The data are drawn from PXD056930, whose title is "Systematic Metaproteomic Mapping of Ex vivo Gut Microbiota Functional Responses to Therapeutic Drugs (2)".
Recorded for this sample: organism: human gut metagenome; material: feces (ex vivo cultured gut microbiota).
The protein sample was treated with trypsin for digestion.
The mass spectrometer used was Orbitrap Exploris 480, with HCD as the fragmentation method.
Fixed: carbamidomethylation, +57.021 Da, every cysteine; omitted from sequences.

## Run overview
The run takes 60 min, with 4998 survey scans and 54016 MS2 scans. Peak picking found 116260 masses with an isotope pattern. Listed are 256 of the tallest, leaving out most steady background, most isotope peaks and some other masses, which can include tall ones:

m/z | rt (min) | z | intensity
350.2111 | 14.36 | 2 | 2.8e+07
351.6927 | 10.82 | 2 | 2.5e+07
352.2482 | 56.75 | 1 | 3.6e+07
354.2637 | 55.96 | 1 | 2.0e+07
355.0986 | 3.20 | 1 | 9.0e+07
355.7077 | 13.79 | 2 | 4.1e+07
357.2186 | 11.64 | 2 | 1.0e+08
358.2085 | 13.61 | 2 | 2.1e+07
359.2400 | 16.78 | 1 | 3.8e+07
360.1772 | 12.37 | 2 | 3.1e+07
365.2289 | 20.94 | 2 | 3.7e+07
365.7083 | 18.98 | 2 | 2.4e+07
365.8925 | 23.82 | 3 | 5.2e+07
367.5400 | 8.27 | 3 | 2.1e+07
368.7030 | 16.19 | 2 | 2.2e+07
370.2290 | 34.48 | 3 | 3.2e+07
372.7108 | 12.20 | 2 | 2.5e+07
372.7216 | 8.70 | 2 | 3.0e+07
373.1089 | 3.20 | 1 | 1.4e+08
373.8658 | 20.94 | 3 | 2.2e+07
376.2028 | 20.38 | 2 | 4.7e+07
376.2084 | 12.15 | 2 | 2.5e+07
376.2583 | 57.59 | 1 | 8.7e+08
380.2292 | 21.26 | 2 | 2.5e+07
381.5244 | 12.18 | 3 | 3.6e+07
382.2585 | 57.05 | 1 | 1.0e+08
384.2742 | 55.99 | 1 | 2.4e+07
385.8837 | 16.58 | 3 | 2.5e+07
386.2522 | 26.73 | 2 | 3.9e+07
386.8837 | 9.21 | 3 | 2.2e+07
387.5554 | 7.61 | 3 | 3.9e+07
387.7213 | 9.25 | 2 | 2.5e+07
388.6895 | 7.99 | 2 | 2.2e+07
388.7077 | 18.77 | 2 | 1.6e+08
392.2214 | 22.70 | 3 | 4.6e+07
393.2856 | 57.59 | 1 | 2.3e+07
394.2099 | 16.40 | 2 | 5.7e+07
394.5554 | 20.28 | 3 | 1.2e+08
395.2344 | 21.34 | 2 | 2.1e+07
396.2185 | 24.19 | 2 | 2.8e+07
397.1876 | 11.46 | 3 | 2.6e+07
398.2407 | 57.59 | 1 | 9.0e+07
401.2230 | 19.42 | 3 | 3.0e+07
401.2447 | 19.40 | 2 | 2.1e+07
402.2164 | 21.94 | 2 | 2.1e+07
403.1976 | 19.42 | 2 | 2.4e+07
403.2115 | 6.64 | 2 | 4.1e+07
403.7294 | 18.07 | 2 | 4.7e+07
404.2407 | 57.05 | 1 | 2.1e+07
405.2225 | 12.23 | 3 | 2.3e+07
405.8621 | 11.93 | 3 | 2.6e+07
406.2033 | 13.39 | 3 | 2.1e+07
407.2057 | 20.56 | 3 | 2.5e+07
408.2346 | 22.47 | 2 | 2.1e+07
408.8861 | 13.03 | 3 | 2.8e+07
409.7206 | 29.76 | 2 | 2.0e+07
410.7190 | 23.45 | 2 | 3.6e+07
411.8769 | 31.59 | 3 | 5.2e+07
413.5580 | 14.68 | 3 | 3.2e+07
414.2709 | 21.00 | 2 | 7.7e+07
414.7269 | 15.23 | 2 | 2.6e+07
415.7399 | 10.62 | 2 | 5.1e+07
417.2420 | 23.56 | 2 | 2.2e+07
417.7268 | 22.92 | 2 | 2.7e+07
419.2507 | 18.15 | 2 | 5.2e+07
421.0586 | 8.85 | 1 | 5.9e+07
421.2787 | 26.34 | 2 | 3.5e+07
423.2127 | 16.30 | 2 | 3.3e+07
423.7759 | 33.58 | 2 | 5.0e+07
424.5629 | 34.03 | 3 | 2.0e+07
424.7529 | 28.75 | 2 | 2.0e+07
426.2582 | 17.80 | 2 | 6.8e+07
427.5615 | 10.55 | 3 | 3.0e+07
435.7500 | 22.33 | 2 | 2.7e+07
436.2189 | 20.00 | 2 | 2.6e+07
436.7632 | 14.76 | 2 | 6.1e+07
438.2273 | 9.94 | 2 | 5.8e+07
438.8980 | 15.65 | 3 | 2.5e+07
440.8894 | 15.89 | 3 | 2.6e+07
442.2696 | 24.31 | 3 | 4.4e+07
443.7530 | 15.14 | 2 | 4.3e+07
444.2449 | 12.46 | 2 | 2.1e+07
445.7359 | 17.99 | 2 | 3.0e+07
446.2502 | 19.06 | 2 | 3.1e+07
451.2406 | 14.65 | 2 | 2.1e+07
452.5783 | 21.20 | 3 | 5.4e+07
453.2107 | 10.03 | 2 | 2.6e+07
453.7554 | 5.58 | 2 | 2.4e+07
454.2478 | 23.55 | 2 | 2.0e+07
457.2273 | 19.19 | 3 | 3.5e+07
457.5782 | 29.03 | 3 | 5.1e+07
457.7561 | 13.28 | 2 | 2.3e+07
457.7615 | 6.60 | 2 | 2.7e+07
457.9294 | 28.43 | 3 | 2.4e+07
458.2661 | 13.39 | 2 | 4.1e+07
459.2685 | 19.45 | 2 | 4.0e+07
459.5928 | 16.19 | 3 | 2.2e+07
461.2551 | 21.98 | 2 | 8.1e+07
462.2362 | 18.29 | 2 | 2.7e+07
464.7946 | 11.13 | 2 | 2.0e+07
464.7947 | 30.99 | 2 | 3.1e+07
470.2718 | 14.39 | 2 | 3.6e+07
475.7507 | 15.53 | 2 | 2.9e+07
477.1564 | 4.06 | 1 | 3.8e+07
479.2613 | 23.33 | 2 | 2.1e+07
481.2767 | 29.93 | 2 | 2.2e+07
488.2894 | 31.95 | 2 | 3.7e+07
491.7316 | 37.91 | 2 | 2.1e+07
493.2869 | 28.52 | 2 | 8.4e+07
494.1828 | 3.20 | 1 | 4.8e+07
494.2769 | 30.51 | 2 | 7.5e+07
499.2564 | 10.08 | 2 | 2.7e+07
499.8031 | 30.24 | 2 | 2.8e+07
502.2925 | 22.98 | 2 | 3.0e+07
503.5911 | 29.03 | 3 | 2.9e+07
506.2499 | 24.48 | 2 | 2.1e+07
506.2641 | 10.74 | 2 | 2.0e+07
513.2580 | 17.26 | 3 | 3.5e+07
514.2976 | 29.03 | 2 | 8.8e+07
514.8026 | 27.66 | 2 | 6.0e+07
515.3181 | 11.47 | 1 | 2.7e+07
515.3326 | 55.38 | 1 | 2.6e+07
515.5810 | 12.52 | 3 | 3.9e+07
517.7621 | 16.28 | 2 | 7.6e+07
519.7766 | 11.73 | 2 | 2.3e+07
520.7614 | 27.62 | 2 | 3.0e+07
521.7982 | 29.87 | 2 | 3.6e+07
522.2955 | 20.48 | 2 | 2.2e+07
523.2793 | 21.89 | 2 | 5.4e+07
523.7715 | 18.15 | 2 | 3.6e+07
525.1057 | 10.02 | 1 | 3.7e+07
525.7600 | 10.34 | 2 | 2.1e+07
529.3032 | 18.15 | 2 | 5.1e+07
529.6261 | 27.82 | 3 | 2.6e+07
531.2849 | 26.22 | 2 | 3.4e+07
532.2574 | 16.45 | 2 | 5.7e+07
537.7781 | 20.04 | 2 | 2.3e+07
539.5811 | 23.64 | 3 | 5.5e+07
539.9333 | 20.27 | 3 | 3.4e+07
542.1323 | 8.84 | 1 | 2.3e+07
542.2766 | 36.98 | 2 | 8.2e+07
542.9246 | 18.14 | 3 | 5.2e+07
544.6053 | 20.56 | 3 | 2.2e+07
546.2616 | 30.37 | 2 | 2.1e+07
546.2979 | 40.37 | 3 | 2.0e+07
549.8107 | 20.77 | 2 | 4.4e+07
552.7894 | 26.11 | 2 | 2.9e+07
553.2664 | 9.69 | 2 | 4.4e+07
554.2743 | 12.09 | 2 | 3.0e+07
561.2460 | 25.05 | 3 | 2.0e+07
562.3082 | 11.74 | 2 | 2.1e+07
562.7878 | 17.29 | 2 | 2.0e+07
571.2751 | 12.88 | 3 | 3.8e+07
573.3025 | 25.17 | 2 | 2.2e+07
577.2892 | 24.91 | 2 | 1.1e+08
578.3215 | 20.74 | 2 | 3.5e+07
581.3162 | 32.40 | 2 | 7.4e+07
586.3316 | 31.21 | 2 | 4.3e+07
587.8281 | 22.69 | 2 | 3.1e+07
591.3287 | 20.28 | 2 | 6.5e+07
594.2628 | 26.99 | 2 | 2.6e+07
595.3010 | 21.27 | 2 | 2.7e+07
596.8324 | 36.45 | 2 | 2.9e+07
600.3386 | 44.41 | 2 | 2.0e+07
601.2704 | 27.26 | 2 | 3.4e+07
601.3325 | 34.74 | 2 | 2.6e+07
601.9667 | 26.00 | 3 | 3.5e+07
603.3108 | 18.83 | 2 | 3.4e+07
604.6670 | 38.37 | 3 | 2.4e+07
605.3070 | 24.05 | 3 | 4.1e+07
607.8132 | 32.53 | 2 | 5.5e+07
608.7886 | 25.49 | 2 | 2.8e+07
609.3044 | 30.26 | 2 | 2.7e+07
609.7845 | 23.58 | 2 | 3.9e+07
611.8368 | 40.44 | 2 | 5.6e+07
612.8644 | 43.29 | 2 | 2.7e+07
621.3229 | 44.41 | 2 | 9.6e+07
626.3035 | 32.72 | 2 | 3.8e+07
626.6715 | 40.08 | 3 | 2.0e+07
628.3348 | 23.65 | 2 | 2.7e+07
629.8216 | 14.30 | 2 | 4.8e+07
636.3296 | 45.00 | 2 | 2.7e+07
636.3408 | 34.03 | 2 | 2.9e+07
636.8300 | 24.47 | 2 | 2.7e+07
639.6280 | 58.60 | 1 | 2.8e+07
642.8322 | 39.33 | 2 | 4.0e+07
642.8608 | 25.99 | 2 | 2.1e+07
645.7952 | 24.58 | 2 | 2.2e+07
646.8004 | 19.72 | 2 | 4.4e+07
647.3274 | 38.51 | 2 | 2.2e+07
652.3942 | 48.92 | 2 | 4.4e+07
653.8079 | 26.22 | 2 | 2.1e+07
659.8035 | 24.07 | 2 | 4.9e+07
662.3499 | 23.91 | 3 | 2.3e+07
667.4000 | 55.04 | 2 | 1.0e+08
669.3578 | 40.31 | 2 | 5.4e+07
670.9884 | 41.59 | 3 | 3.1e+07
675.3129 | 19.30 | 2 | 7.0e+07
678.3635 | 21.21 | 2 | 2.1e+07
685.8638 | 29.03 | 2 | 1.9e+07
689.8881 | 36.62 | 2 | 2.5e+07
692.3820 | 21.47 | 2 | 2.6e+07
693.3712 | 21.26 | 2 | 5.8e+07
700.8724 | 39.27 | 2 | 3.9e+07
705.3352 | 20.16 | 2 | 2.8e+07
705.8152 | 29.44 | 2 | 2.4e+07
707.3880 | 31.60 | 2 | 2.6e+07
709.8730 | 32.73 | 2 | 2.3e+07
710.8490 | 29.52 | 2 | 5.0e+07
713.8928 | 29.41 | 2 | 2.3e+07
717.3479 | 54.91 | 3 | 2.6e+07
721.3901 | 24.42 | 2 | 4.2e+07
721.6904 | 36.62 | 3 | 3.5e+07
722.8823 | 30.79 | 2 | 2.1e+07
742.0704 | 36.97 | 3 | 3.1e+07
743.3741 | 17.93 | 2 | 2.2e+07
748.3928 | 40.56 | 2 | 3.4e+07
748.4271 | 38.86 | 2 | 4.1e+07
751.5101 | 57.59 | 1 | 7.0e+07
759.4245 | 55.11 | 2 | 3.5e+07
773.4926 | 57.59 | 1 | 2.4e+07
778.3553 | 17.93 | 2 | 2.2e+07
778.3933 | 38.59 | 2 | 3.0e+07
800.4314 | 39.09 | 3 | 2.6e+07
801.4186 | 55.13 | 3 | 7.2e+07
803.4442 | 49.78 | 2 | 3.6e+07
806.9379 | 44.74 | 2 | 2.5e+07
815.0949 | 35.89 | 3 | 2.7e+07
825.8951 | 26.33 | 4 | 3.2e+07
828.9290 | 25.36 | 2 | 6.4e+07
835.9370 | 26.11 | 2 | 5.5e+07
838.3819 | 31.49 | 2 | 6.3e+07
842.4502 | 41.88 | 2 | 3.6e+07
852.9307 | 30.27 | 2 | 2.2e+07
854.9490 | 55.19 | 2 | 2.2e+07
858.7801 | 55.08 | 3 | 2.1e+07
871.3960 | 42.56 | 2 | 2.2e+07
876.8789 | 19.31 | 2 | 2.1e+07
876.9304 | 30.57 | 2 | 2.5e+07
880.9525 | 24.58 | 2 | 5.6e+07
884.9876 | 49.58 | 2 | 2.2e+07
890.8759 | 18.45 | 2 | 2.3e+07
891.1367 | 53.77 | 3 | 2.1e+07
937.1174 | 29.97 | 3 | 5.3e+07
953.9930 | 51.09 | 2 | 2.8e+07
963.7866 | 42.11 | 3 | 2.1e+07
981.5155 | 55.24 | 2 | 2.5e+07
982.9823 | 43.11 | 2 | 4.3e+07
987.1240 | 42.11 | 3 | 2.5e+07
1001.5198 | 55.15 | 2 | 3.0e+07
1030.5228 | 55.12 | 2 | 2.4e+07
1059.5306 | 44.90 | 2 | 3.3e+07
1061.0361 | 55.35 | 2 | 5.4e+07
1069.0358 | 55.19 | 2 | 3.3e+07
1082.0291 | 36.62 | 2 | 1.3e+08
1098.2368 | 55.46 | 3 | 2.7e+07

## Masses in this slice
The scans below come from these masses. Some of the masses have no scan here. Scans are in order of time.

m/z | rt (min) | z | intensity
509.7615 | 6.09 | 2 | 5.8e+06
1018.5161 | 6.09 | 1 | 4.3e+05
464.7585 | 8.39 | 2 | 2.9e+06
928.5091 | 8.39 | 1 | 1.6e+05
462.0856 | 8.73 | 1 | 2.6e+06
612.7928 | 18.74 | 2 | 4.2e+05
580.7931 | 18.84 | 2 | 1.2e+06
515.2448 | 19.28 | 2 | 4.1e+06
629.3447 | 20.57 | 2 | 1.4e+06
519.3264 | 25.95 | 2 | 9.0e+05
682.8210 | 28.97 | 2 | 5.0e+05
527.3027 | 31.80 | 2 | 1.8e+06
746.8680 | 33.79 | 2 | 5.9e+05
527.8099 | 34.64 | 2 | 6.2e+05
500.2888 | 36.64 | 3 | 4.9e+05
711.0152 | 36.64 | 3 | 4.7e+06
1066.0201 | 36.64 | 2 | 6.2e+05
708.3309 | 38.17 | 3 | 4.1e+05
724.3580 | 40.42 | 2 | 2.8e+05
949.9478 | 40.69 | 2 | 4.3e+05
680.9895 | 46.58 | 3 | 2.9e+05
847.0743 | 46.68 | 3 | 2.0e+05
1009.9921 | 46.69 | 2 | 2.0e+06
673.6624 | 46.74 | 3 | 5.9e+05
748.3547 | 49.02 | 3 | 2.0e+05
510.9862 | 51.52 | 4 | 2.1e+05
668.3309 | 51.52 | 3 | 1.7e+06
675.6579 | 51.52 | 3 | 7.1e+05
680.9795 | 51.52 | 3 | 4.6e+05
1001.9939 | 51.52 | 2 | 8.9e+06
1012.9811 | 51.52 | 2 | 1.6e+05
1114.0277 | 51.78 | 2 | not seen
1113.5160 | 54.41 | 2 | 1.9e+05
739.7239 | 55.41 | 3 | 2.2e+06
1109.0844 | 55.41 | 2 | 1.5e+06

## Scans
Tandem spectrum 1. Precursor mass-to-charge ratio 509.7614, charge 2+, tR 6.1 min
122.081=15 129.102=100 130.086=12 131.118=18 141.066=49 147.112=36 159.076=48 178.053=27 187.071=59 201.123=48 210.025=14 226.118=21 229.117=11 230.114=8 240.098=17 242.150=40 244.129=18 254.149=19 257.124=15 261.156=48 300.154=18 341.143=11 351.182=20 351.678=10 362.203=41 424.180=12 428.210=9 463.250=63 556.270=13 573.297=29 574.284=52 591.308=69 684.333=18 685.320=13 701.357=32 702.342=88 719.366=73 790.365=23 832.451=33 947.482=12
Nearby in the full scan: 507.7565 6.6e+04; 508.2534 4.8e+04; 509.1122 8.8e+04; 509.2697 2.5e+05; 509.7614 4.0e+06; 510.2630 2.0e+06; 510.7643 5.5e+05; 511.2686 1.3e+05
Plausible peptides:
1. ADIQQTTNK (0.99)
Fragment ions: 129.102 y1-H2O, 702.342 y6-NH3, 719.366 y6, 591.308 y5, 463.250 y4, 187.071 b2, 574.284 y5-NH3, 201.123 internal DI-CO, 261.156 y2, 159.076 a2, 362.203 y3, 242.150 internal IQ, 147.112 y1, 832.451 y7, 701.357 y6-H2O, 573.297 y5-H2O, 351.182 y6-H2O^2, 244.129 y2-NH3, 300.154 b3, 257.124 internal QQ, 556.270 b5, 130.086 y1-NH3, 947.482 y8, 229.117 internal DI, 428.210 b4, 230.114 internal QT

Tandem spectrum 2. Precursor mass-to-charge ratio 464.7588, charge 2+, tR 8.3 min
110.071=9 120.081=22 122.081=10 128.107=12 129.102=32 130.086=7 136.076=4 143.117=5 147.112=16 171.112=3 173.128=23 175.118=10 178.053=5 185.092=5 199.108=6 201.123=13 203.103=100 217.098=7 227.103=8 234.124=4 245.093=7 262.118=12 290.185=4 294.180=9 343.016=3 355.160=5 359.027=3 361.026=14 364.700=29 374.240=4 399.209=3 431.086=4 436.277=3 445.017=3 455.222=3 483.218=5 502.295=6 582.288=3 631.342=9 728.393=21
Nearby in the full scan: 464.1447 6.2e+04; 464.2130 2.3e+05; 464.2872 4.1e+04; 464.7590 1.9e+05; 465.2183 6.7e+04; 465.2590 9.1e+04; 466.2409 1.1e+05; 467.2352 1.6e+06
Plausible peptides:
1. VTPEQGAVK (0.99)
Fragment ions: 129.102 y1-H2O, 364.700 y7^2, 173.128 a2, 728.393 y7, 147.112 y1, 201.123 b2, 631.342 y6, 130.086 y1-NH3, 502.295 y5, 483.218 internal PEQGA, 355.160 internal PEQ, 374.240 y4, 582.288 internal PEQGAV

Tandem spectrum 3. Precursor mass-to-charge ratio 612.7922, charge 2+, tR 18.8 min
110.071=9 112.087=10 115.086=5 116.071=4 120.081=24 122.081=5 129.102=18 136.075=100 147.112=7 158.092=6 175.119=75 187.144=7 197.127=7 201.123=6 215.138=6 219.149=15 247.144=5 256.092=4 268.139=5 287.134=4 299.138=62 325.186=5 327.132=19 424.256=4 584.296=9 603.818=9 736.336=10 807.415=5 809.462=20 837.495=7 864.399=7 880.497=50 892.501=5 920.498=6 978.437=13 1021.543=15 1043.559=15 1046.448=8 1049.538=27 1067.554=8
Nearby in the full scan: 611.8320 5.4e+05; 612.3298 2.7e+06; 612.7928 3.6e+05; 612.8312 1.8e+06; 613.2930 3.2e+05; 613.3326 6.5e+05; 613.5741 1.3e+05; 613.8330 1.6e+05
Plausible peptides: none found

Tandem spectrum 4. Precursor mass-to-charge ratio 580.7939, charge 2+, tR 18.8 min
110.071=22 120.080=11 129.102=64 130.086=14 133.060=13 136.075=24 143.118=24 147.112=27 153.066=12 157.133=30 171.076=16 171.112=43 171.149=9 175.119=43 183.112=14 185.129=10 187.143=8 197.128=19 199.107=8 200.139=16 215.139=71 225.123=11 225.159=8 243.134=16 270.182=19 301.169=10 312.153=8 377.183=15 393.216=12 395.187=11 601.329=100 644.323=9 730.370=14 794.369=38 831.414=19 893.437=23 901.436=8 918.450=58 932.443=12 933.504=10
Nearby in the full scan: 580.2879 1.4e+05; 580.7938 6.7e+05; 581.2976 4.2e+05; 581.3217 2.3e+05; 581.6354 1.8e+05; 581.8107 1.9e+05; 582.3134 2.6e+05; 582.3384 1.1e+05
Plausible peptides:
1. ELSTEPTIDR (0.99)
Fragment ions: 601.329 y5, 215.139 a2, 918.450 y8, 175.119 y1, 831.414 y7, 243.134 b2, 730.370 y6, 225.123 b2-H2O, 301.169 y5^2, 312.153 b3-H2O

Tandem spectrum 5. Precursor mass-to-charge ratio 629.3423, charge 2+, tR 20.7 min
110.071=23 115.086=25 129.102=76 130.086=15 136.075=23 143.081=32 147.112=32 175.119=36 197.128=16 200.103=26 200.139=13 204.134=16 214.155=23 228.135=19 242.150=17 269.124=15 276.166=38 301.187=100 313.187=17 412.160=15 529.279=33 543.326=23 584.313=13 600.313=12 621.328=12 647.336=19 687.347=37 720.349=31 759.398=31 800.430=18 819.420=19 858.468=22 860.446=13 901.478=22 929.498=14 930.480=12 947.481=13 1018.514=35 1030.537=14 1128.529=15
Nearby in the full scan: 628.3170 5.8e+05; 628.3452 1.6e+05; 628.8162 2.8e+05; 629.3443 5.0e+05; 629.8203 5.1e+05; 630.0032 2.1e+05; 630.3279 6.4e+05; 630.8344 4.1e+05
Plausible peptides:
1. LNTAVSEPIASR (0.90)
Fragment ions: 301.187 a3, 175.119 y1, 759.398 y7, 543.326 y5, 858.468 y8, 228.135 b2, 929.498 y9, 200.139 a2

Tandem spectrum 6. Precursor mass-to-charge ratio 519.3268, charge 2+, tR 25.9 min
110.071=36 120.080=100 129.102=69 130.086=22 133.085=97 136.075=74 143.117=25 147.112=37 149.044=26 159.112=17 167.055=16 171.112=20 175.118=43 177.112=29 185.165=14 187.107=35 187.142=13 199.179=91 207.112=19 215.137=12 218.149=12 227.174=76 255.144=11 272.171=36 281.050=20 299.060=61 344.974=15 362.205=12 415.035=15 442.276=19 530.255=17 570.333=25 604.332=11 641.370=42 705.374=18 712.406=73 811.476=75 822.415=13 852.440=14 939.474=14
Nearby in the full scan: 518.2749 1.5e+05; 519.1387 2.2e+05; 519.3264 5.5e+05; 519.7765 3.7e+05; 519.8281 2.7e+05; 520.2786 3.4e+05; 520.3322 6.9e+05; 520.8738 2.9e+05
Plausible peptides:
1. LLVAAQAVPR (0.99)
Fragment ions: 199.179 a2, 227.174 b2, 811.476 y8, 712.406 y7, 175.118 y1, 641.370 y6, 272.171 y2, 570.333 y5, 442.276 y4, 255.144 y2-NH3
Further peaks fit a co-eluting peptide: VSFTIESGAK/2 at m/z 519.78, with 147.112 y1, 187.107 b2, 218.149 y2, 362.205 y4, 705.374 y7, 852.440 y8, 939.474 y9

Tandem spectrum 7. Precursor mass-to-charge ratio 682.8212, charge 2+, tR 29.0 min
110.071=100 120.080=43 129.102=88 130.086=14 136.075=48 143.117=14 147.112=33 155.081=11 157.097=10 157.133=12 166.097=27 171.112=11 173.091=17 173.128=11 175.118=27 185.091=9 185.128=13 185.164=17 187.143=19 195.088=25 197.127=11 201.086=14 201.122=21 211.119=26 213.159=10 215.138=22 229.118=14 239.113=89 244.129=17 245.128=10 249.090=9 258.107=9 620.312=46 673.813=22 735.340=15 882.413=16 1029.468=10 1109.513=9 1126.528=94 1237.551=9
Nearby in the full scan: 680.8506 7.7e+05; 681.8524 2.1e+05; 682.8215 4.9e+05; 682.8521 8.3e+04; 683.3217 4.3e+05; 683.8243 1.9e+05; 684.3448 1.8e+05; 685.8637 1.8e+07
Plausible peptides: no confident match

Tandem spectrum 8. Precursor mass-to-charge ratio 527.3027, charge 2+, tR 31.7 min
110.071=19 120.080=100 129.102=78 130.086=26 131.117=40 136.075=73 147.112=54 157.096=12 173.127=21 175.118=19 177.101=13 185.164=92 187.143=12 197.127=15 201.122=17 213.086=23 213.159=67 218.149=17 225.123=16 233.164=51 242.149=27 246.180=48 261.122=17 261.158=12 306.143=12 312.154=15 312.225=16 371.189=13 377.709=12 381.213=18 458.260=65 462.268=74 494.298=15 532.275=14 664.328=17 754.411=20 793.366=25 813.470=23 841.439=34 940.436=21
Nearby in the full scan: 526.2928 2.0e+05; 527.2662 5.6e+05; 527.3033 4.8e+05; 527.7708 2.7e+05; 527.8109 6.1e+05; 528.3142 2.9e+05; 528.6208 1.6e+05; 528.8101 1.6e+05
Plausible peptides:
1. VLSPYLAYK (0.98)
Fragment ions: 185.164 a2, 129.102 y1-H2O, 136.075 imm. Y, 213.159 b2, 147.112 y1, 841.439 y7, 130.086 y1-NH3, 754.411 y6, 381.213 y3, 494.298 y4, 377.709 y6^2

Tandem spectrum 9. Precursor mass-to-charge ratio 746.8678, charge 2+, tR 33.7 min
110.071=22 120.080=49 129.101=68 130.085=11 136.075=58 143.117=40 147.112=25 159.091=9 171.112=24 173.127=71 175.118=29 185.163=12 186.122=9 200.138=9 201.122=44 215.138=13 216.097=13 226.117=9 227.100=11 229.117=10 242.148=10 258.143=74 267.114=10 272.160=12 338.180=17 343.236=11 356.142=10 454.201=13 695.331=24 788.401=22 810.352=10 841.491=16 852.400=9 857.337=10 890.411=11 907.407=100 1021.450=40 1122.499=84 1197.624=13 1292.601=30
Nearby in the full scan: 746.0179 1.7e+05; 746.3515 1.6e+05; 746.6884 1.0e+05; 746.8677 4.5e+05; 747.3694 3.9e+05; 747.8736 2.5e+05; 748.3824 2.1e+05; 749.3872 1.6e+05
Plausible peptides:
1. SLGITNPDEIDRY (0.99)
Fragment ions: 907.407 y7, 1122.499 y9, 258.143 b3, 173.127 a2, 136.075 imm. Y, 201.122 b2, 143.117 internal LG-CO, 1021.450 y8, 1292.601 y11, 171.112 internal LG, 695.331 y5, 338.180 y2, 215.138 internal IT, 216.097 internal TN, 272.160 internal GIT, 810.352 y6, 229.117 internal ID

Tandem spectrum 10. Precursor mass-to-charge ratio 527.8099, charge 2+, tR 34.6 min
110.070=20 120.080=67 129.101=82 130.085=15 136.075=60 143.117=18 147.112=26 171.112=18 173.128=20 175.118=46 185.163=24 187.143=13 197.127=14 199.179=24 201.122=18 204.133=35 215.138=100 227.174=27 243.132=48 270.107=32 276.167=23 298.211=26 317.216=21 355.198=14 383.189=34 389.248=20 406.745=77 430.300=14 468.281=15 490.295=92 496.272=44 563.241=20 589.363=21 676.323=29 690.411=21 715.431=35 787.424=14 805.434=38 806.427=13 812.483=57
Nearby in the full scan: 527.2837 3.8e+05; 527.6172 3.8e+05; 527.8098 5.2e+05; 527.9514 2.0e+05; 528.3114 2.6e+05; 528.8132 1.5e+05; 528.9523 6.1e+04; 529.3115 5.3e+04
Plausible peptides:
1. IEPGDILIGK (0.99)
Fragment ions: 215.138 a2, 129.101 y1-H2O, 406.745 y8^2, 812.483 y8, 243.132 b2, 496.272 internal PGDIL, 204.133 y2, 715.431 y7, 383.189 internal PGDI, 270.107 internal PGD, 147.112 y1, 317.216 y3, 130.085 y1-NH3, 430.300 y4
Further peaks fit a co-eluting peptide: FKGDDIVDTVTLTR/3 at m/z 527.28, with 175.118 y1, 276.167 b2, 389.248 y3, 490.295 y4, 563.241 b5, 589.363 y5, 676.323 b6, 690.411 y6, 805.434 y7

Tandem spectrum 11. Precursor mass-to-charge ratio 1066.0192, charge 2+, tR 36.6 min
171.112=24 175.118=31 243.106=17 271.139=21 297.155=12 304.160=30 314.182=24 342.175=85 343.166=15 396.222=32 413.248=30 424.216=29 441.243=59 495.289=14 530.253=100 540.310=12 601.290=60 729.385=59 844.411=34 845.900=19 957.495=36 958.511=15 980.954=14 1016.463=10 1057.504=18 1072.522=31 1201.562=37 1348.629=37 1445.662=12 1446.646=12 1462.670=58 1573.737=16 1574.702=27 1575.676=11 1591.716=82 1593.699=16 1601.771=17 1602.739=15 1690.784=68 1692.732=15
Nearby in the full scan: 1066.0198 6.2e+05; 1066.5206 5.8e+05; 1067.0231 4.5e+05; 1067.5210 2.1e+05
Plausible peptides:
1. VAGNVVENFEDIDKAPEER (0.99)
Fragment ions: 530.253 y4, 342.175 b4, 1591.716 y13, 1690.784 y14, 601.290 y5, 441.243 b5, 729.385 y6, 1462.670 y12, 1201.562 y10, 1348.629 y11, 957.495 y8, 844.411 y7, 175.118 y1, 1072.522 y9, 304.160 y2, 413.248 a5, 424.216 b5-NH3, 171.112 b2, 314.182 a4, 271.139 internal GNV, 845.900 y14^2, 1057.504 parent-NH3^2, 1601.771 b15, 243.106 internal AGN, 980.954 y17^2, 540.310 b6

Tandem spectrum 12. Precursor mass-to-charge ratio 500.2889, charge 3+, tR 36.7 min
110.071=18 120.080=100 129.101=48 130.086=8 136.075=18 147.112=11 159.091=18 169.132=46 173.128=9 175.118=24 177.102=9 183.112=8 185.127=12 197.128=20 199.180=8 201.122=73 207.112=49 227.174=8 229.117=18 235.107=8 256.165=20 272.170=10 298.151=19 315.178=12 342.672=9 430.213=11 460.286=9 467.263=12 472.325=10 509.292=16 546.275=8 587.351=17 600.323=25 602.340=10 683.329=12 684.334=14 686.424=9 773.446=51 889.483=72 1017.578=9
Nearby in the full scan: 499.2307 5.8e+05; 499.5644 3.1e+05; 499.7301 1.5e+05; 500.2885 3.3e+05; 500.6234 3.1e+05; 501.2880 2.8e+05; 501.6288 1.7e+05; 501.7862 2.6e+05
Plausible peptides:
1. VPVWKPGQFVSVR (0.99)
Fragment ions: 120.080 imm. F, 889.483 y8, 169.132 a2, 175.118 y1, 197.128 b2, 159.091 imm. W, 509.292 y9^2, 467.263 y12^3, 460.286 y4, 1017.578 y9

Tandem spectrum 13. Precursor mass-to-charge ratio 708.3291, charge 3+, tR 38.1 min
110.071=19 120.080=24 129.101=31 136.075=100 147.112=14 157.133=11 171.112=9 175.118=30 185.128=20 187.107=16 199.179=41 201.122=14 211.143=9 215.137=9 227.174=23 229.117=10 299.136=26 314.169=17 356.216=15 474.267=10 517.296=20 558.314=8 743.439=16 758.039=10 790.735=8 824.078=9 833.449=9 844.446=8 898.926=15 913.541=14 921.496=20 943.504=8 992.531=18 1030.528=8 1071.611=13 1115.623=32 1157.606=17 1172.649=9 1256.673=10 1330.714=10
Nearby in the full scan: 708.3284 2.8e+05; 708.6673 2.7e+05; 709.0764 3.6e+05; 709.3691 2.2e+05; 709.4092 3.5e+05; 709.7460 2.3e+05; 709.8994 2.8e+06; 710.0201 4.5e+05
Plausible peptides:
1. YYGGCEHVDVVEQLAIDR (0.90)
Fragment ions: 136.075 imm. Y, 175.118 y1, 299.136 a2, 110.071 imm. H, 314.169 internal VDV, 1157.606 y10, 898.926 y16^2, 1256.673 y11, 474.267 y4, 943.504 y8, 844.446 y7

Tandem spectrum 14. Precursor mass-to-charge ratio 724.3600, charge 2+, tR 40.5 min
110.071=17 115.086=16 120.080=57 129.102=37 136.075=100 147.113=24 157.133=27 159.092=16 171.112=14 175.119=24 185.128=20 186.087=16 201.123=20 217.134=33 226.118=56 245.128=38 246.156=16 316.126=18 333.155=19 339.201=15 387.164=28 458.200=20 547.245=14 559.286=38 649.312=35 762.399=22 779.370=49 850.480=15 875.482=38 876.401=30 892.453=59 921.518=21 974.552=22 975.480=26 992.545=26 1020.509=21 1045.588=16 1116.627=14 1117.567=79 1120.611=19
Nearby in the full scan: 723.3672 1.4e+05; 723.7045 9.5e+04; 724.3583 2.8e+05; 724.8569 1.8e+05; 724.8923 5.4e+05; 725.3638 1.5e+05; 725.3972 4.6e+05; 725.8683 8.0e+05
Plausible peptides:
1. DIPFVTIDGEDAR (0.90)
Fragment ions: 120.080 imm. F, 876.401 y8, 975.480 y9, 175.119 y1, 201.123 a2, 246.156 y2, 547.245 y5
Further peaks fit a co-eluting peptide: QGFAAVLLGSETQK/2 at m/z 724.89, with 147.113 y1, 186.087 b2, 333.155 b3, 649.312 y6, 762.399 y7, 875.482 y8, 974.552 y9, 1045.588 y10, 1116.627 y11

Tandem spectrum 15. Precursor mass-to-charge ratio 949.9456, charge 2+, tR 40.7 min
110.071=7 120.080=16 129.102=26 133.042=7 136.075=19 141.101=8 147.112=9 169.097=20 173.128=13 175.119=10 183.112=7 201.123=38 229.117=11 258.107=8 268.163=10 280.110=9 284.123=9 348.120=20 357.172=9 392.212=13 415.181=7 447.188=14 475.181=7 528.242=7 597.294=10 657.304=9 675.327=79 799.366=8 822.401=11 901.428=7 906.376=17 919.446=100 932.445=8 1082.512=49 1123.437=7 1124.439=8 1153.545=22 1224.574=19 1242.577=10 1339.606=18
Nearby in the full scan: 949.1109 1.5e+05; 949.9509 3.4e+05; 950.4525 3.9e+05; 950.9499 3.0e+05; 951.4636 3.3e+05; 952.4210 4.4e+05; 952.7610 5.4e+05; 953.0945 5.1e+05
Plausible peptides:
1. VTMDLDAAYPFPADSSAK (0.99)
Fragment ions: 919.446 y9, 675.327 y7, 1082.512 y10, 201.123 b2, 129.102 y1-H2O, 1153.545 y11, 348.120 internal TMD, 169.097 internal PA, 136.075 imm. Y, 1339.606 y13, 120.080 imm. F, 447.188 b4, 173.128 a2, 392.212 y4, 229.117 internal DL, 822.401 y8, 147.112 y1, 284.123 internal PAD, 799.366 b8-H2O, 258.107 internal DAA, 141.101 internal PA-CO, 475.181 internal MDLD, 183.112 b2-H2O, 415.181 internal DLDA, 528.242 internal PFPAD

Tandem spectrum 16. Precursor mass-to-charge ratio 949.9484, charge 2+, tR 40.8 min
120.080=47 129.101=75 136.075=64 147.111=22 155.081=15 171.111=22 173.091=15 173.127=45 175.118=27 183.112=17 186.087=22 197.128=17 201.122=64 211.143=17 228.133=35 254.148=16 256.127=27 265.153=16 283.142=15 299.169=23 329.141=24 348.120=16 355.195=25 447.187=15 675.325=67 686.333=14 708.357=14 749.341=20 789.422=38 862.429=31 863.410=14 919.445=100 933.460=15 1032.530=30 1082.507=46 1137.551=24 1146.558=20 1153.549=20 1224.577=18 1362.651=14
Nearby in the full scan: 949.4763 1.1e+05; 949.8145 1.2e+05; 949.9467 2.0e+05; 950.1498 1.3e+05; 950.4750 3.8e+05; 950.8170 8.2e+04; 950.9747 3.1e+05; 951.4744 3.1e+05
Same precursor as scan 15 and at about the same time. Recurring here: that scan's b2, b4, y1, y7, y9, y10 and y11.
Plausible peptides:
1. VTMDLDAAYPFPADSSAK (0.90)
Fragment ions: 919.445 y9, 129.101 y1-H2O, 675.325 y7, 136.075 imm. Y, 201.122 b2, 120.080 imm. F, 1082.507 y10, 173.127 a2, 147.111 y1, 1153.549 y11, 1224.577 y12, 183.112 b2-H2O, 348.120 internal TMD, 447.187 b4

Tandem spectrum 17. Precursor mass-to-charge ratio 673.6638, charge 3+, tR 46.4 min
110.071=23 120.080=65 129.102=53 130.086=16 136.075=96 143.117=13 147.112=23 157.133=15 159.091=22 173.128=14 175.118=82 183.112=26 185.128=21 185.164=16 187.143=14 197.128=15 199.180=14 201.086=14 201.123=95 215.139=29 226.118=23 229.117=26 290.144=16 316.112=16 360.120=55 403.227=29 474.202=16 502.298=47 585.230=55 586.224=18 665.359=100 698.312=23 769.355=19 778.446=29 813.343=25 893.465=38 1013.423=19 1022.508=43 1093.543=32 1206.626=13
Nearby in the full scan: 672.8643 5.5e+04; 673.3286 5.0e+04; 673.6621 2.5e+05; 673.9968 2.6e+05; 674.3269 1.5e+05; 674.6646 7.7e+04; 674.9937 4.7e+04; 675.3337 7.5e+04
Plausible peptides:
1. EVPM(ox)DPQLAEDIYVLDR (0.99)
Fragment ions: 665.359 y5, 136.075 imm. Y, 201.123 a2, 175.118 y1, 585.230 internal PM(ox)DPQ, 360.120 internal PM(ox)D, 502.298 y4, 1022.508 y8, 893.465 y7, 1093.543 y9, 778.446 y6, 403.227 y3, 229.117 b2, 813.343 b7, 226.118 internal PQ, 698.312 internal PM(ox)DPQL, 185.128 internal LA, 290.144 y2, 316.112 internal AED, 157.133 internal LA-CO, 197.128 internal VP, 201.086 internal AE, 1206.626 y10

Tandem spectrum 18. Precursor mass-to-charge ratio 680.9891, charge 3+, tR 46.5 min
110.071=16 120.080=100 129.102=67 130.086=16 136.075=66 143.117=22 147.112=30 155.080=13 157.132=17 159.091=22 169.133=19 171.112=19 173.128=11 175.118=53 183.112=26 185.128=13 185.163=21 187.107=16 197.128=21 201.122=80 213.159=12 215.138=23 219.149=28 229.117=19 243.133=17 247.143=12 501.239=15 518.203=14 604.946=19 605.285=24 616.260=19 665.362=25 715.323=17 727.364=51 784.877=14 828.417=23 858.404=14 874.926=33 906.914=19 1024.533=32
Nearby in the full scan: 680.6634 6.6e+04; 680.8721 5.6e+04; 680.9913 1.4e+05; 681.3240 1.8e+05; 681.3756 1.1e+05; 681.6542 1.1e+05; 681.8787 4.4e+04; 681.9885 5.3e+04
Plausible peptides:
1. EVPM(ox)DPQLAEDIYVLDR and a sodium ion in place of a proton (+21.982 Da), position not fixed by the fragments (0.40)
Fragment ions: 201.122 a2, 136.075 imm. Y, 175.118 y1, 727.364 y12^2, 874.926 y15-CH4SO^2, 665.362 y5, 605.285 y15^3 isotope, 906.914 y15^2, 229.117 b2, 604.946 y15^3, 784.877 y13^2

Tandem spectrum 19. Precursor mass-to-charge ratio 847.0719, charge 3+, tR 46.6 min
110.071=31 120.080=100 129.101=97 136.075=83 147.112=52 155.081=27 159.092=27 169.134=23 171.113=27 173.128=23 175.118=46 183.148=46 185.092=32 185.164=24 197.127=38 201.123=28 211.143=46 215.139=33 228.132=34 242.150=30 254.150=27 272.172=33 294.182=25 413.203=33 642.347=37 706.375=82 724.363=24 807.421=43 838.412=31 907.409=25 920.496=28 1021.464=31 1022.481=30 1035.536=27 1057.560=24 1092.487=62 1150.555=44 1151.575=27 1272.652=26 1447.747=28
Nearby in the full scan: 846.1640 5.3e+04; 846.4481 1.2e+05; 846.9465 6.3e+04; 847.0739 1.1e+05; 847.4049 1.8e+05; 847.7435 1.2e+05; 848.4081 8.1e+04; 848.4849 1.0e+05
Plausible peptides:
1. KYEEDELNAPSLDDLTPESVFK (0.99)
Fragment ions: 120.080 imm. F, 129.101 y1-H2O, 136.075 imm. Y, 706.375 y6, 1092.487 b9, 147.112 y1, 1150.555 y10, 807.421 y7, 197.127 y3^2, 228.132 internal LN, 215.139 internal LT, 413.203 internal PSLD, 185.092 internal PS, 1021.464 b8, 1447.747 y13, 920.496 y8, 201.123 internal SL, 1035.536 y9, 907.409 b7, 294.182 y2, 724.363 y13^2, 173.128 internal SL-CO

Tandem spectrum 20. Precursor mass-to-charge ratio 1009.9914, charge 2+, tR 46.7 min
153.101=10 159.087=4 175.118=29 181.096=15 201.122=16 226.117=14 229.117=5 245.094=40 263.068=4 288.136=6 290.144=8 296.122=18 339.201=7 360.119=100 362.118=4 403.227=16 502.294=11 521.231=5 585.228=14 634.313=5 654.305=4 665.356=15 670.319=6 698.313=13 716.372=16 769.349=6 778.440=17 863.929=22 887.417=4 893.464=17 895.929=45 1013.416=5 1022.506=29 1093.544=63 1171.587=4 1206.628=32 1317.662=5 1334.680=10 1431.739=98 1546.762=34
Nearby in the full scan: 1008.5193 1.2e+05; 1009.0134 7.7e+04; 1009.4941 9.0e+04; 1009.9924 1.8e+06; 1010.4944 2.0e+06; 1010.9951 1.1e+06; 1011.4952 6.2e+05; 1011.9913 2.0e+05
The same neutral mass as scan 17, at another charge and at about the same time. The peaks in common include scan 17's y3, y4, y5, y6, y7, y8, y9 and y10.
Plausible peptides:
1. EVPM(ox)DPQLAEDIYVLDR (0.99)
Fragment ions: 360.119 internal PM(ox)D, 1431.739 y12, 1093.544 y9, 895.929 y15^2, 245.094 internal PM(ox), 1546.762 y13, 1206.628 y10, 1022.506 y8, 175.118 y1, 863.929 y15-CH4SO^2, 778.440 y6, 893.464 y7, 201.122 a2, 403.227 y3, 716.372 y12^2, 665.356 y5, 226.117 internal PQ, 585.228 internal PM(ox)DPQ, 698.313 internal PM(ox)DPQL, 502.294 y4, 1334.680 y11, 290.144 y2, 339.201 internal PQL, 1317.662 y11-NH3, 229.117 b2, 654.305 internal PQLAED, 887.417 y15-NH3^2, 263.068 internal M(ox)D

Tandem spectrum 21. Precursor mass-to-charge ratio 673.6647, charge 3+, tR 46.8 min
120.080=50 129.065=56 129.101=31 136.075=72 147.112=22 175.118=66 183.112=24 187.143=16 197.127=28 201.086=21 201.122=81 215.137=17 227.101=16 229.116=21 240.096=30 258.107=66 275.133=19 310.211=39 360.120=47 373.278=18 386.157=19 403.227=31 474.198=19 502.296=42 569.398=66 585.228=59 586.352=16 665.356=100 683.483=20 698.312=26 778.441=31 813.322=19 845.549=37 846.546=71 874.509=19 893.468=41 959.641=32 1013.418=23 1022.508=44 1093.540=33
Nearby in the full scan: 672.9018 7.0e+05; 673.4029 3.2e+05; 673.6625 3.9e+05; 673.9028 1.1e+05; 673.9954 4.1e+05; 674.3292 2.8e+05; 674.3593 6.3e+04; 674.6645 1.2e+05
Same precursor as scan 17 and at about the same time. Recurring here: that scan's y1, y3, y4, y5, y6, y7, y8 and y9.
Plausible peptides:
1. EVPM(ox)DPQLAEDIYVLDR (0.99)
Fragment ions: 665.356 y5, 201.122 a2, 136.075 imm. Y, 175.118 y1, 585.228 internal PM(ox)DPQ, 360.120 internal PM(ox)D, 1022.508 y8, 502.296 y4, 893.468 y7, 1093.540 y9, 778.441 y6, 403.227 y3, 698.312 internal PM(ox)DPQL, 229.116 b2
Further peaks fit a co-eluting peptide: GAEQIYIPVLIK/2 at m/z 672.40, with 129.065 b2, 147.112 y1, 258.107 b3, 373.278 y3, 569.398 y5, 845.549 y7

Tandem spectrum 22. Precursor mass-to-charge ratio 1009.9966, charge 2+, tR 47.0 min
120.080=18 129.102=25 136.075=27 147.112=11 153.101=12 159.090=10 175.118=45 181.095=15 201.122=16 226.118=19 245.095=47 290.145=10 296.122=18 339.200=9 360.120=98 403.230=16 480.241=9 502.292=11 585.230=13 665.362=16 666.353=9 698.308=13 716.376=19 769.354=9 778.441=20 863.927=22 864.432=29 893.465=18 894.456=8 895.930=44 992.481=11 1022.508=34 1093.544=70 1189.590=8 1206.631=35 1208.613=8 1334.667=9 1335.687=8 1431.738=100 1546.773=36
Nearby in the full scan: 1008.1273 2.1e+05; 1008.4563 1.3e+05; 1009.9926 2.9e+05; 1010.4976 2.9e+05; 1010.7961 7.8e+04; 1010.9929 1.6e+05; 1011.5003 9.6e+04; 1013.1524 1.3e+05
Same neutral mass as scan 21, in a different charge state and at about the same time. Shared peaks include scan 21's y1, y3, y4, y5, y6, y7, y8 and y9.
Plausible peptides:
1. EVPM(ox)DPQLAEDIYVLDR (0.99)
Fragment ions: 1431.738 y12, 360.120 internal PM(ox)D, 1093.544 y9, 245.095 internal PM(ox), 175.118 y1, 895.930 y15^2, 1546.773 y13, 1206.631 y10, 1022.508 y8, 864.432 y15-CH4SO^2 isotope, 136.075 imm. Y, 863.927 y15-CH4SO^2, 778.441 y6, 716.376 y12^2, 226.118 internal PQ, 893.465 y7, 403.230 y3, 201.122 a2, 665.362 y5, 585.230 internal PM(ox)DPQ, 502.292 y4, 290.145 y2, 339.200 internal PQL, 1189.590 y10-NH3

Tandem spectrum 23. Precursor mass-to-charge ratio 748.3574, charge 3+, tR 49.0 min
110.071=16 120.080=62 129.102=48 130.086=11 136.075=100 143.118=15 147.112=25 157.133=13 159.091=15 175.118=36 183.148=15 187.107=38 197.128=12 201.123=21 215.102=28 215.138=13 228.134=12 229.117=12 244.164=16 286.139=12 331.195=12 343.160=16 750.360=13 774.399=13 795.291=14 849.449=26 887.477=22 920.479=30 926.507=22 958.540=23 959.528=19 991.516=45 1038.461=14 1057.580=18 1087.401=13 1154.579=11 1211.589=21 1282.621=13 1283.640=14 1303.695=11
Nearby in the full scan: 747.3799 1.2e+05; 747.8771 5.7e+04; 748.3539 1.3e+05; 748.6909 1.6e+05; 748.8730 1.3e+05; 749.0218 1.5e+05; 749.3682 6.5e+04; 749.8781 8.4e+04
Plausible peptides:
1. QM(ox)FDAEGYEVVAINDLTSPK (0.90)
Fragment ions: 136.075 imm. Y, 120.080 imm. F, 129.102 y1-H2O, 147.112 y1, 887.477 y8, 1057.580 y10, 244.164 y2, 795.291 b7, 1087.401 b9, 774.399 y7, 331.195 y3, 130.086 y1-NH3
Further peaks fit a co-eluting peptide: DVAGYAAGLELFDR/2 at m/z 748.87, with 175.118 y1, 215.102 b2, 286.139 b3, 343.160 b4, 920.479 y8, 991.516 y9, 1154.579 y10

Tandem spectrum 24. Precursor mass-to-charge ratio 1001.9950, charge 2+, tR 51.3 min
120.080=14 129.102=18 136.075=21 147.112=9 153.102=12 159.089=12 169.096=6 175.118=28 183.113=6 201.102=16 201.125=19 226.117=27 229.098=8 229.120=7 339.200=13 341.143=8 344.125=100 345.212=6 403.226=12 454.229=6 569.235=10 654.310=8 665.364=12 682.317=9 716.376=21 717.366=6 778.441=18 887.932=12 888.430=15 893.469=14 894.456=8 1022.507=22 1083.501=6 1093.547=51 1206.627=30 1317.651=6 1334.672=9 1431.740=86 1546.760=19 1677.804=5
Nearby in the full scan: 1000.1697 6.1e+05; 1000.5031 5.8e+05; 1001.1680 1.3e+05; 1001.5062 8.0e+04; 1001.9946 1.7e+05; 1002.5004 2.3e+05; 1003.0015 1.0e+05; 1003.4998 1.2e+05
Relative to scan 20, this peptide measures about 15.99 Da lighter. Shared peaks include scan 20's y7, y8, y9, y10, y11, y12, y12^2 and y13. Shifted by that mass, divided by the ion's charge: that scan's y15^2 to 887.932.
Plausible peptides:
1. EVPMDPQLAEDIYVLDR (0.99)
Fragment ions: 344.125 internal PMD, 1431.740 y12, 1093.547 y9, 1206.627 y10, 175.118 y1, 226.117 internal PQ, 1022.507 y8, 716.376 y12^2, 136.075 imm. Y, 1546.760 y13, 201.125 a2, 778.441 y6, 888.430 y15^2 isotope, 893.469 y7, 339.200 internal PQL, 887.932 y15^2, 403.226 y3, 665.364 y5, 569.235 internal PMDPQ, 682.317 internal PMDPQL, 1334.672 y11, 341.143 internal DPQ, 229.098 internal PM, 654.310 internal PQLAED, 229.120 b2, 454.229 internal DPQL, 1317.651 y11-NH3, 1677.804 y14

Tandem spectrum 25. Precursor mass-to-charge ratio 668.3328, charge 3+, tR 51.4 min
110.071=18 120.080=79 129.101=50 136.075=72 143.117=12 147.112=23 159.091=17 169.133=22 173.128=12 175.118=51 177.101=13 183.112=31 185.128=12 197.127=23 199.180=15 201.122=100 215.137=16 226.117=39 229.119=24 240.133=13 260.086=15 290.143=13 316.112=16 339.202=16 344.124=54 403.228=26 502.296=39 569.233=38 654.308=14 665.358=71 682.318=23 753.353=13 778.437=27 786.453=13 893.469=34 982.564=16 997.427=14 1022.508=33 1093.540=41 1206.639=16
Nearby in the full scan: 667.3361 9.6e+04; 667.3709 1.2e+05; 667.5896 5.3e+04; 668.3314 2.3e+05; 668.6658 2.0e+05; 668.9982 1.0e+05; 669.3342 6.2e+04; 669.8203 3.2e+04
Same neutral mass as scan 24, at another charge and at about the same time. Shared peaks include scan 24's y1, y3, y5, y6, y7, y8, y9 and y10.
Plausible peptides:
1. EVPMDPQLAEDIYVLDR (0.99)
Fragment ions: 201.122 a2, 136.075 imm. Y, 665.358 y5, 344.124 internal PMD, 175.118 y1, 1093.540 y9, 502.296 y4, 226.117 internal PQ, 569.233 internal PMDPQ, 893.469 y7, 1022.508 y8, 778.437 y6, 403.228 y3, 229.119 b2, 197.127 internal VP, 682.318 internal PMDPQL, 169.133 internal VP-CO, 339.202 internal PQL, 316.112 internal AED, 1206.639 y10, 654.308 internal PQLAED, 290.143 y2, 185.128 internal LA

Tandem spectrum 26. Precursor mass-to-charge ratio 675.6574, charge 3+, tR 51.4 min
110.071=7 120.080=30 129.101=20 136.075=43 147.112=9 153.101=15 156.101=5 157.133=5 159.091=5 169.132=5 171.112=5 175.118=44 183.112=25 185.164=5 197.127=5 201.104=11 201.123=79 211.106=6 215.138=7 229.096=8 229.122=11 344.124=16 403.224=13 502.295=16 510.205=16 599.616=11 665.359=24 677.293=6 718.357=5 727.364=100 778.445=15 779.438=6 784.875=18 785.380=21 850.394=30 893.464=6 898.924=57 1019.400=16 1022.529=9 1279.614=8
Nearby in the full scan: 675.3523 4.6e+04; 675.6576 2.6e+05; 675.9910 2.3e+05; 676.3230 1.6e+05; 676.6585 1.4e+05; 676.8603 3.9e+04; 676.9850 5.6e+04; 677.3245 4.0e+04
Compared with scan 25, the neutral mass is about 21.97 Da heavier. Shared peaks include that scan's b2, y1, y3, y4, y5, y6, y7 and y8.
Plausible peptides:
1. EVPMDPQLAEDIYVLDR, carrying a sodium ion in place of a proton (+21.982 Da) at an undetermined site (0.90)
Fragment ions: 201.123 a2, 898.924 y15^2, 175.118 y1, 136.075 imm. Y, 850.394 y14^2, 665.359 y5, 785.380 y13^2 isotope, 784.875 y13^2, 502.295 y4, 778.445 y6, 403.224 y3, 599.616 y15^3, 229.122 b2, 1022.529 y8, 893.464 y7, 211.106 b2-H2O, 169.132 internal VP-CO, 197.127 internal VP

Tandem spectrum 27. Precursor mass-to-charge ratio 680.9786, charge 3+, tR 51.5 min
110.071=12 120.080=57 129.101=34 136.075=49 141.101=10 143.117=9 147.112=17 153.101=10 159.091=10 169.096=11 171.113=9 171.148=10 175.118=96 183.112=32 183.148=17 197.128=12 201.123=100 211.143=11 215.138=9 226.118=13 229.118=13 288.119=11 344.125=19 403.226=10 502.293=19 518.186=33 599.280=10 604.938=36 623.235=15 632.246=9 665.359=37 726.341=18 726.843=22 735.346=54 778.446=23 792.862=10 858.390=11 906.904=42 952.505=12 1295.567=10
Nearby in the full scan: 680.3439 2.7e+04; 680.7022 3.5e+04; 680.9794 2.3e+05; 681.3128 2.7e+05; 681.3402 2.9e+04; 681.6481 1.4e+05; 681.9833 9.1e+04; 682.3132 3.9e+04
Relative to scan 25, this peptide measures about 37.94 Da heavier. Recurring here: that scan's b2, y1, y3, y4, y5 and y6.
Plausible peptides:
1. EVPMDPQLAEDIYVLDR with a calcium ion in place of two protons (+37.947 Da); the site is not settled (0.90)
Fragment ions: 201.123 a2, 175.118 y1, 136.075 imm. Y, 906.904 y15^2, 665.359 y5, 604.938 y15^3, 778.446 y6, 502.293 y4, 229.118 b2, 226.118 internal PQ, 197.128 internal VP, 858.390 y14^2, 792.862 y13^2, 403.226 y3

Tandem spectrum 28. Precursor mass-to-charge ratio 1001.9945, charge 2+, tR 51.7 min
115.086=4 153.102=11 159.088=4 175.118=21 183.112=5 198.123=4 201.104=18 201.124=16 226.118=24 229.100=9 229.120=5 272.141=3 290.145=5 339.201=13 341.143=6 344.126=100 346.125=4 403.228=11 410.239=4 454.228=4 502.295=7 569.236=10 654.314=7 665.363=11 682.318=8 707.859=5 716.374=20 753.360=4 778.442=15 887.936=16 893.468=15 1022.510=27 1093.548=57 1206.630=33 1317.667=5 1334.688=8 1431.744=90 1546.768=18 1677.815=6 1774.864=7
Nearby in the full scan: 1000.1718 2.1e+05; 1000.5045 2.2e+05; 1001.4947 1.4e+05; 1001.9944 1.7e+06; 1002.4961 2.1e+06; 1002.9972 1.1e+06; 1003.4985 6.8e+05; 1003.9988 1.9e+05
Same precursor as scan 24 and at about the same time. The peaks in common include scan 24's y9, y10, y11, y12, y12^2, y13, y14 and y15^2.
Plausible peptides:
1. EVPMDPQLAEDIYVLDR (0.99)
Fragment ions: 344.126 internal PMD, 1431.744 y12, 1093.548 y9, 1206.630 y10, 1022.510 y8, 226.118 internal PQ, 175.118 y1, 716.374 y12^2, 1546.768 y13, 201.104 internal PM-CO, 201.124 a2, 887.936 y15^2, 893.468 y7, 778.442 y6, 339.201 internal PQL, 665.363 y5, 403.228 y3, 569.236 internal PMDPQ, 229.100 internal PM, 1334.688 y11, 682.318 internal PMDPQL, 502.295 y4, 1774.864 y15, 1677.815 y14, 341.143 internal DPQ, 707.859 y12-NH3^2, 1317.667 y11-NH3, 229.120 b2, 290.145 y2, 410.239 internal PQLA, 454.228 internal DPQL, 198.123 internal PQ-CO

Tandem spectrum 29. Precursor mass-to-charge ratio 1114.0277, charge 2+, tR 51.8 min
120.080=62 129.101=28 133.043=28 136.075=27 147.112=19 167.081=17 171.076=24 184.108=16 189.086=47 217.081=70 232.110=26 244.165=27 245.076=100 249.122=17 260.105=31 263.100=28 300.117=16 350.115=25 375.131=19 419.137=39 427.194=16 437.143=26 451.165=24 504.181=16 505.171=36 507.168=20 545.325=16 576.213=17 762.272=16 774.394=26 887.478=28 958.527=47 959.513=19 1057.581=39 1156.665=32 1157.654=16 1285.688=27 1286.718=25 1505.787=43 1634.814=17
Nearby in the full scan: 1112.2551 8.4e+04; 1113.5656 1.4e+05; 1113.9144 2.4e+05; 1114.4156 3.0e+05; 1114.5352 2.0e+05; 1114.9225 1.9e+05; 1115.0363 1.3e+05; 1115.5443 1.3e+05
Against scan 23, this peptide measures about 16.01 Da lighter. Recurring here: that scan's y1, y2, y7, y8 and y10.
Plausible peptides:
1. QMFDAEGYEVVAINDLTSPK (0.99)
Fragment ions: 120.080 imm. F, 958.527 y9, 189.086 internal TS, 1505.787 y14, 1057.581 y10, 505.171 b4-NH3, 1156.665 y11, 260.105 b2, 129.101 y1-H2O, 887.478 y8, 263.100 internal FD, 1285.688 y12, 244.165 y2, 136.075 imm. Y, 232.110 a2, 774.394 y7, 171.076 internal TS-H2O, 147.112 y1, 1634.814 y15, 576.213 b5-NH3, 762.272 b7-NH3, 545.325 y5, 504.181 b4-H2O

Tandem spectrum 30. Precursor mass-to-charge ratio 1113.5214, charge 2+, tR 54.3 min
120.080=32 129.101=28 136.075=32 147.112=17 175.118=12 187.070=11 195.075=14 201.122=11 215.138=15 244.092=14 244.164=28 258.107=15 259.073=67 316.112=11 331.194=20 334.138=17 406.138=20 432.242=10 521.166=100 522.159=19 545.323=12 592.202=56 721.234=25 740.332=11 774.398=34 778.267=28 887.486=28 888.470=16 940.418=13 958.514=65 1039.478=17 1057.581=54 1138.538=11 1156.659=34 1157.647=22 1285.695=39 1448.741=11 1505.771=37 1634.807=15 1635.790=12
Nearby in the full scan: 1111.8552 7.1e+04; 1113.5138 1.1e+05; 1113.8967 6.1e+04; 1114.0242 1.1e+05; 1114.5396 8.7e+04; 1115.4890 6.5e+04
Against scan 23, the neutral mass is about 17.02 Da lighter. The peaks in common include that scan's y1, y2, y3, y7, y8 and y10. Shifted by that mass: that scan's b7 to 778.267.
Plausible peptides:
1. (pyro)-QM(ox)FDAEGYEVVAINDLTSPK (0.99)
Fragment ions: 521.166 b4, 259.073 b2, 958.514 y9, 592.202 b5, 1057.581 y10, 1285.695 y12, 1505.771 y14, 774.398 y7, 1156.659 y11, 136.075 imm. Y, 120.080 imm. F, 129.101 y1-H2O, 887.486 y8, 244.164 y2, 778.267 b7, 721.234 b6, 331.194 y3, 406.138 b3, 334.138 internal FDA, 147.112 y1, 215.138 internal LT, 258.107 internal AEG, 1634.807 y15, 195.075 b2-CH4SO, 545.323 y5, 1448.741 y13, 316.112 internal DAE, 187.070 internal DA, 432.242 y4

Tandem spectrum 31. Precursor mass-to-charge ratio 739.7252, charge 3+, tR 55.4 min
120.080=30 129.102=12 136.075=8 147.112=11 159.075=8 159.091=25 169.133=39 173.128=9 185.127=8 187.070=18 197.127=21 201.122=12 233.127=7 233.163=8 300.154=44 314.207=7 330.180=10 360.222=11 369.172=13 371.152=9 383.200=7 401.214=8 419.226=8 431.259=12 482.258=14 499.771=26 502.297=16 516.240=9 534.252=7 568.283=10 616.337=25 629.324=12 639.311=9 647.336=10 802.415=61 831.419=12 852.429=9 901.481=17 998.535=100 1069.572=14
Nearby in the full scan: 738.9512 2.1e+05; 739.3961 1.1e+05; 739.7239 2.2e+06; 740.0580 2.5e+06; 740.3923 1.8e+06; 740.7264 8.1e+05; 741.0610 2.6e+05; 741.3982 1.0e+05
Plausible peptides:
1. ADLFSILADTTAPVWNAANVK (0.99)
Fragment ions: 998.535 y9, 802.415 y7, 300.154 b3, 169.133 internal PV-CO, 120.080 imm. F, 499.771 y9^2, 616.337 y6, 159.091 imm. W, 197.127 internal PV, 187.070 b2, 901.481 y8, 502.297 y5, 1069.572 y10, 431.259 y4, 201.122 internal SI, 629.324 b6-H2O, 129.102 y1-H2O, 360.222 y3, 147.112 y1, 568.283 internal PVWNA, 647.336 b6, 516.240 b5-H2O, 173.128 internal SI-CO, 159.075 a2, 185.127 internal LA, 534.252 b5, 314.207 internal SIL

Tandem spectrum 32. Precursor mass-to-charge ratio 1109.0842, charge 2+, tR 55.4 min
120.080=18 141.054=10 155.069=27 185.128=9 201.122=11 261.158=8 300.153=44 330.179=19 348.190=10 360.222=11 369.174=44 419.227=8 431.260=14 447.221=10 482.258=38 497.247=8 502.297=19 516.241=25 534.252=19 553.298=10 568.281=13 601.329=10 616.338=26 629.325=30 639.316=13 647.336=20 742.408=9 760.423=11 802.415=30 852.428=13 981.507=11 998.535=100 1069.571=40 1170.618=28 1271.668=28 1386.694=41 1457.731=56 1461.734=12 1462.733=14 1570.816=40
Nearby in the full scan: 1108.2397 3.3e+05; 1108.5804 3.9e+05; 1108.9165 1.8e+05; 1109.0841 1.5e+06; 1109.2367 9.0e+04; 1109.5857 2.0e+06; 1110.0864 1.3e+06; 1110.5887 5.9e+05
Same neutral mass as scan 31, at another charge and at about the same time. The peaks in common include scan 31's b6, y3, y4, y5, y6, y7, y9 and y10.
Plausible peptides:
1. ADLFSILADTTAPVWNAANVK (0.99)
Fragment ions: 998.535 y9, 1457.731 y14, 300.153 b3, 1386.694 y13, 1069.571 y10, 1570.816 y15, 802.415 y7, 629.325 b6-H2O, 1170.618 y11, 1271.668 y12, 616.338 y6, 516.241 b5-H2O, 647.336 b6, 534.252 b5, 502.297 y5, 330.179 internal LFS-H2O, 120.080 imm. F, 431.260 y4, 568.281 internal PVWNA, 360.222 y3, 981.507 y9-NH3, 760.423 b7, 201.122 internal SI, 447.221 b4, 348.190 internal LFS, 742.408 b7-H2O, 185.128 internal LA, 261.158 internal LF, 497.247 internal PVWN, 419.227 a4

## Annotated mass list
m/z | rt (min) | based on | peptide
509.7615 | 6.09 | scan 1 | ADIQQTTNK
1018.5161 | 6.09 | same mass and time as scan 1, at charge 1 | ADIQQTTNK
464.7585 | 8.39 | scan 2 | VTPEQGAVK
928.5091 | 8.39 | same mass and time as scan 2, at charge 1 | VTPEQGAVK
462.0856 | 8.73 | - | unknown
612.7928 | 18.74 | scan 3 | unknown
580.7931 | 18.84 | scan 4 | ELSTEPTIDR
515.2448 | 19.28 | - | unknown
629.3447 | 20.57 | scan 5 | LNTAVSEPIASR
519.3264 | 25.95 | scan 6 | LLVAAQAVPR
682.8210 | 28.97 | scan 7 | unknown
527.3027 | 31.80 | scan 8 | VLSPYLAYK
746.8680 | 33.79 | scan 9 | SLGITNPDEIDRY
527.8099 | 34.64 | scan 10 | IEPGDILIGK
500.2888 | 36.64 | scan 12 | VPVWKPGQFVSVR
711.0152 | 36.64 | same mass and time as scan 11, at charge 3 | VAGNVVENFEDIDKAPEER
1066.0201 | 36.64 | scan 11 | VAGNVVENFEDIDKAPEER
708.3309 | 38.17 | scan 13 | YYGGCEHVDVVEQLAIDR
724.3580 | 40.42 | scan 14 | DIPFVTIDGEDAR
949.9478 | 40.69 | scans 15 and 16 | VTMDLDAAYPFPADSSAK
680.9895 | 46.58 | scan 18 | EVPM(ox)DPQLAEDIYVLDR plus a sodium ion in place of a proton (+21.982 Da), site not determined (only a guess)
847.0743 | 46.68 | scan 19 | KYEEDELNAPSLDDLTPESVFK
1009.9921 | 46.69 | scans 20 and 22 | EVPM(ox)DPQLAEDIYVLDR
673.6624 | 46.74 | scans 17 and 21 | EVPM(ox)DPQLAEDIYVLDR
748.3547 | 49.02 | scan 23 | QM(ox)FDAEGYEVVAINDLTSPK
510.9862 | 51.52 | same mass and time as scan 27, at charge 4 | EVPMDPQLAEDIYVLDR and a calcium ion in place of two protons (+37.947 Da), position not fixed by the fragments
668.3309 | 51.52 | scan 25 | EVPMDPQLAEDIYVLDR
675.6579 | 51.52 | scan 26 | EVPMDPQLAEDIYVLDR with a sodium ion in place of a proton (+21.982 Da); the site is not settled
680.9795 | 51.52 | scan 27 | EVPMDPQLAEDIYVLDR with a calcium ion in place of two protons (+37.947 Da) (unlocalised)
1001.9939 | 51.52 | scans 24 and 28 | EVPMDPQLAEDIYVLDR
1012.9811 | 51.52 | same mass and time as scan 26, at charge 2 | EVPMDPQLAEDIYVLDR with a sodium ion in place of a proton (+21.982 Da); the site is not settled
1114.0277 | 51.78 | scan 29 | QMFDAEGYEVVAINDLTSPK
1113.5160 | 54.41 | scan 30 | (pyro)-QM(ox)FDAEGYEVVAINDLTSPK
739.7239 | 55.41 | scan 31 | ADLFSILADTTAPVWNAANVK
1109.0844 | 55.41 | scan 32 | ADLFSILADTTAPVWNAANVK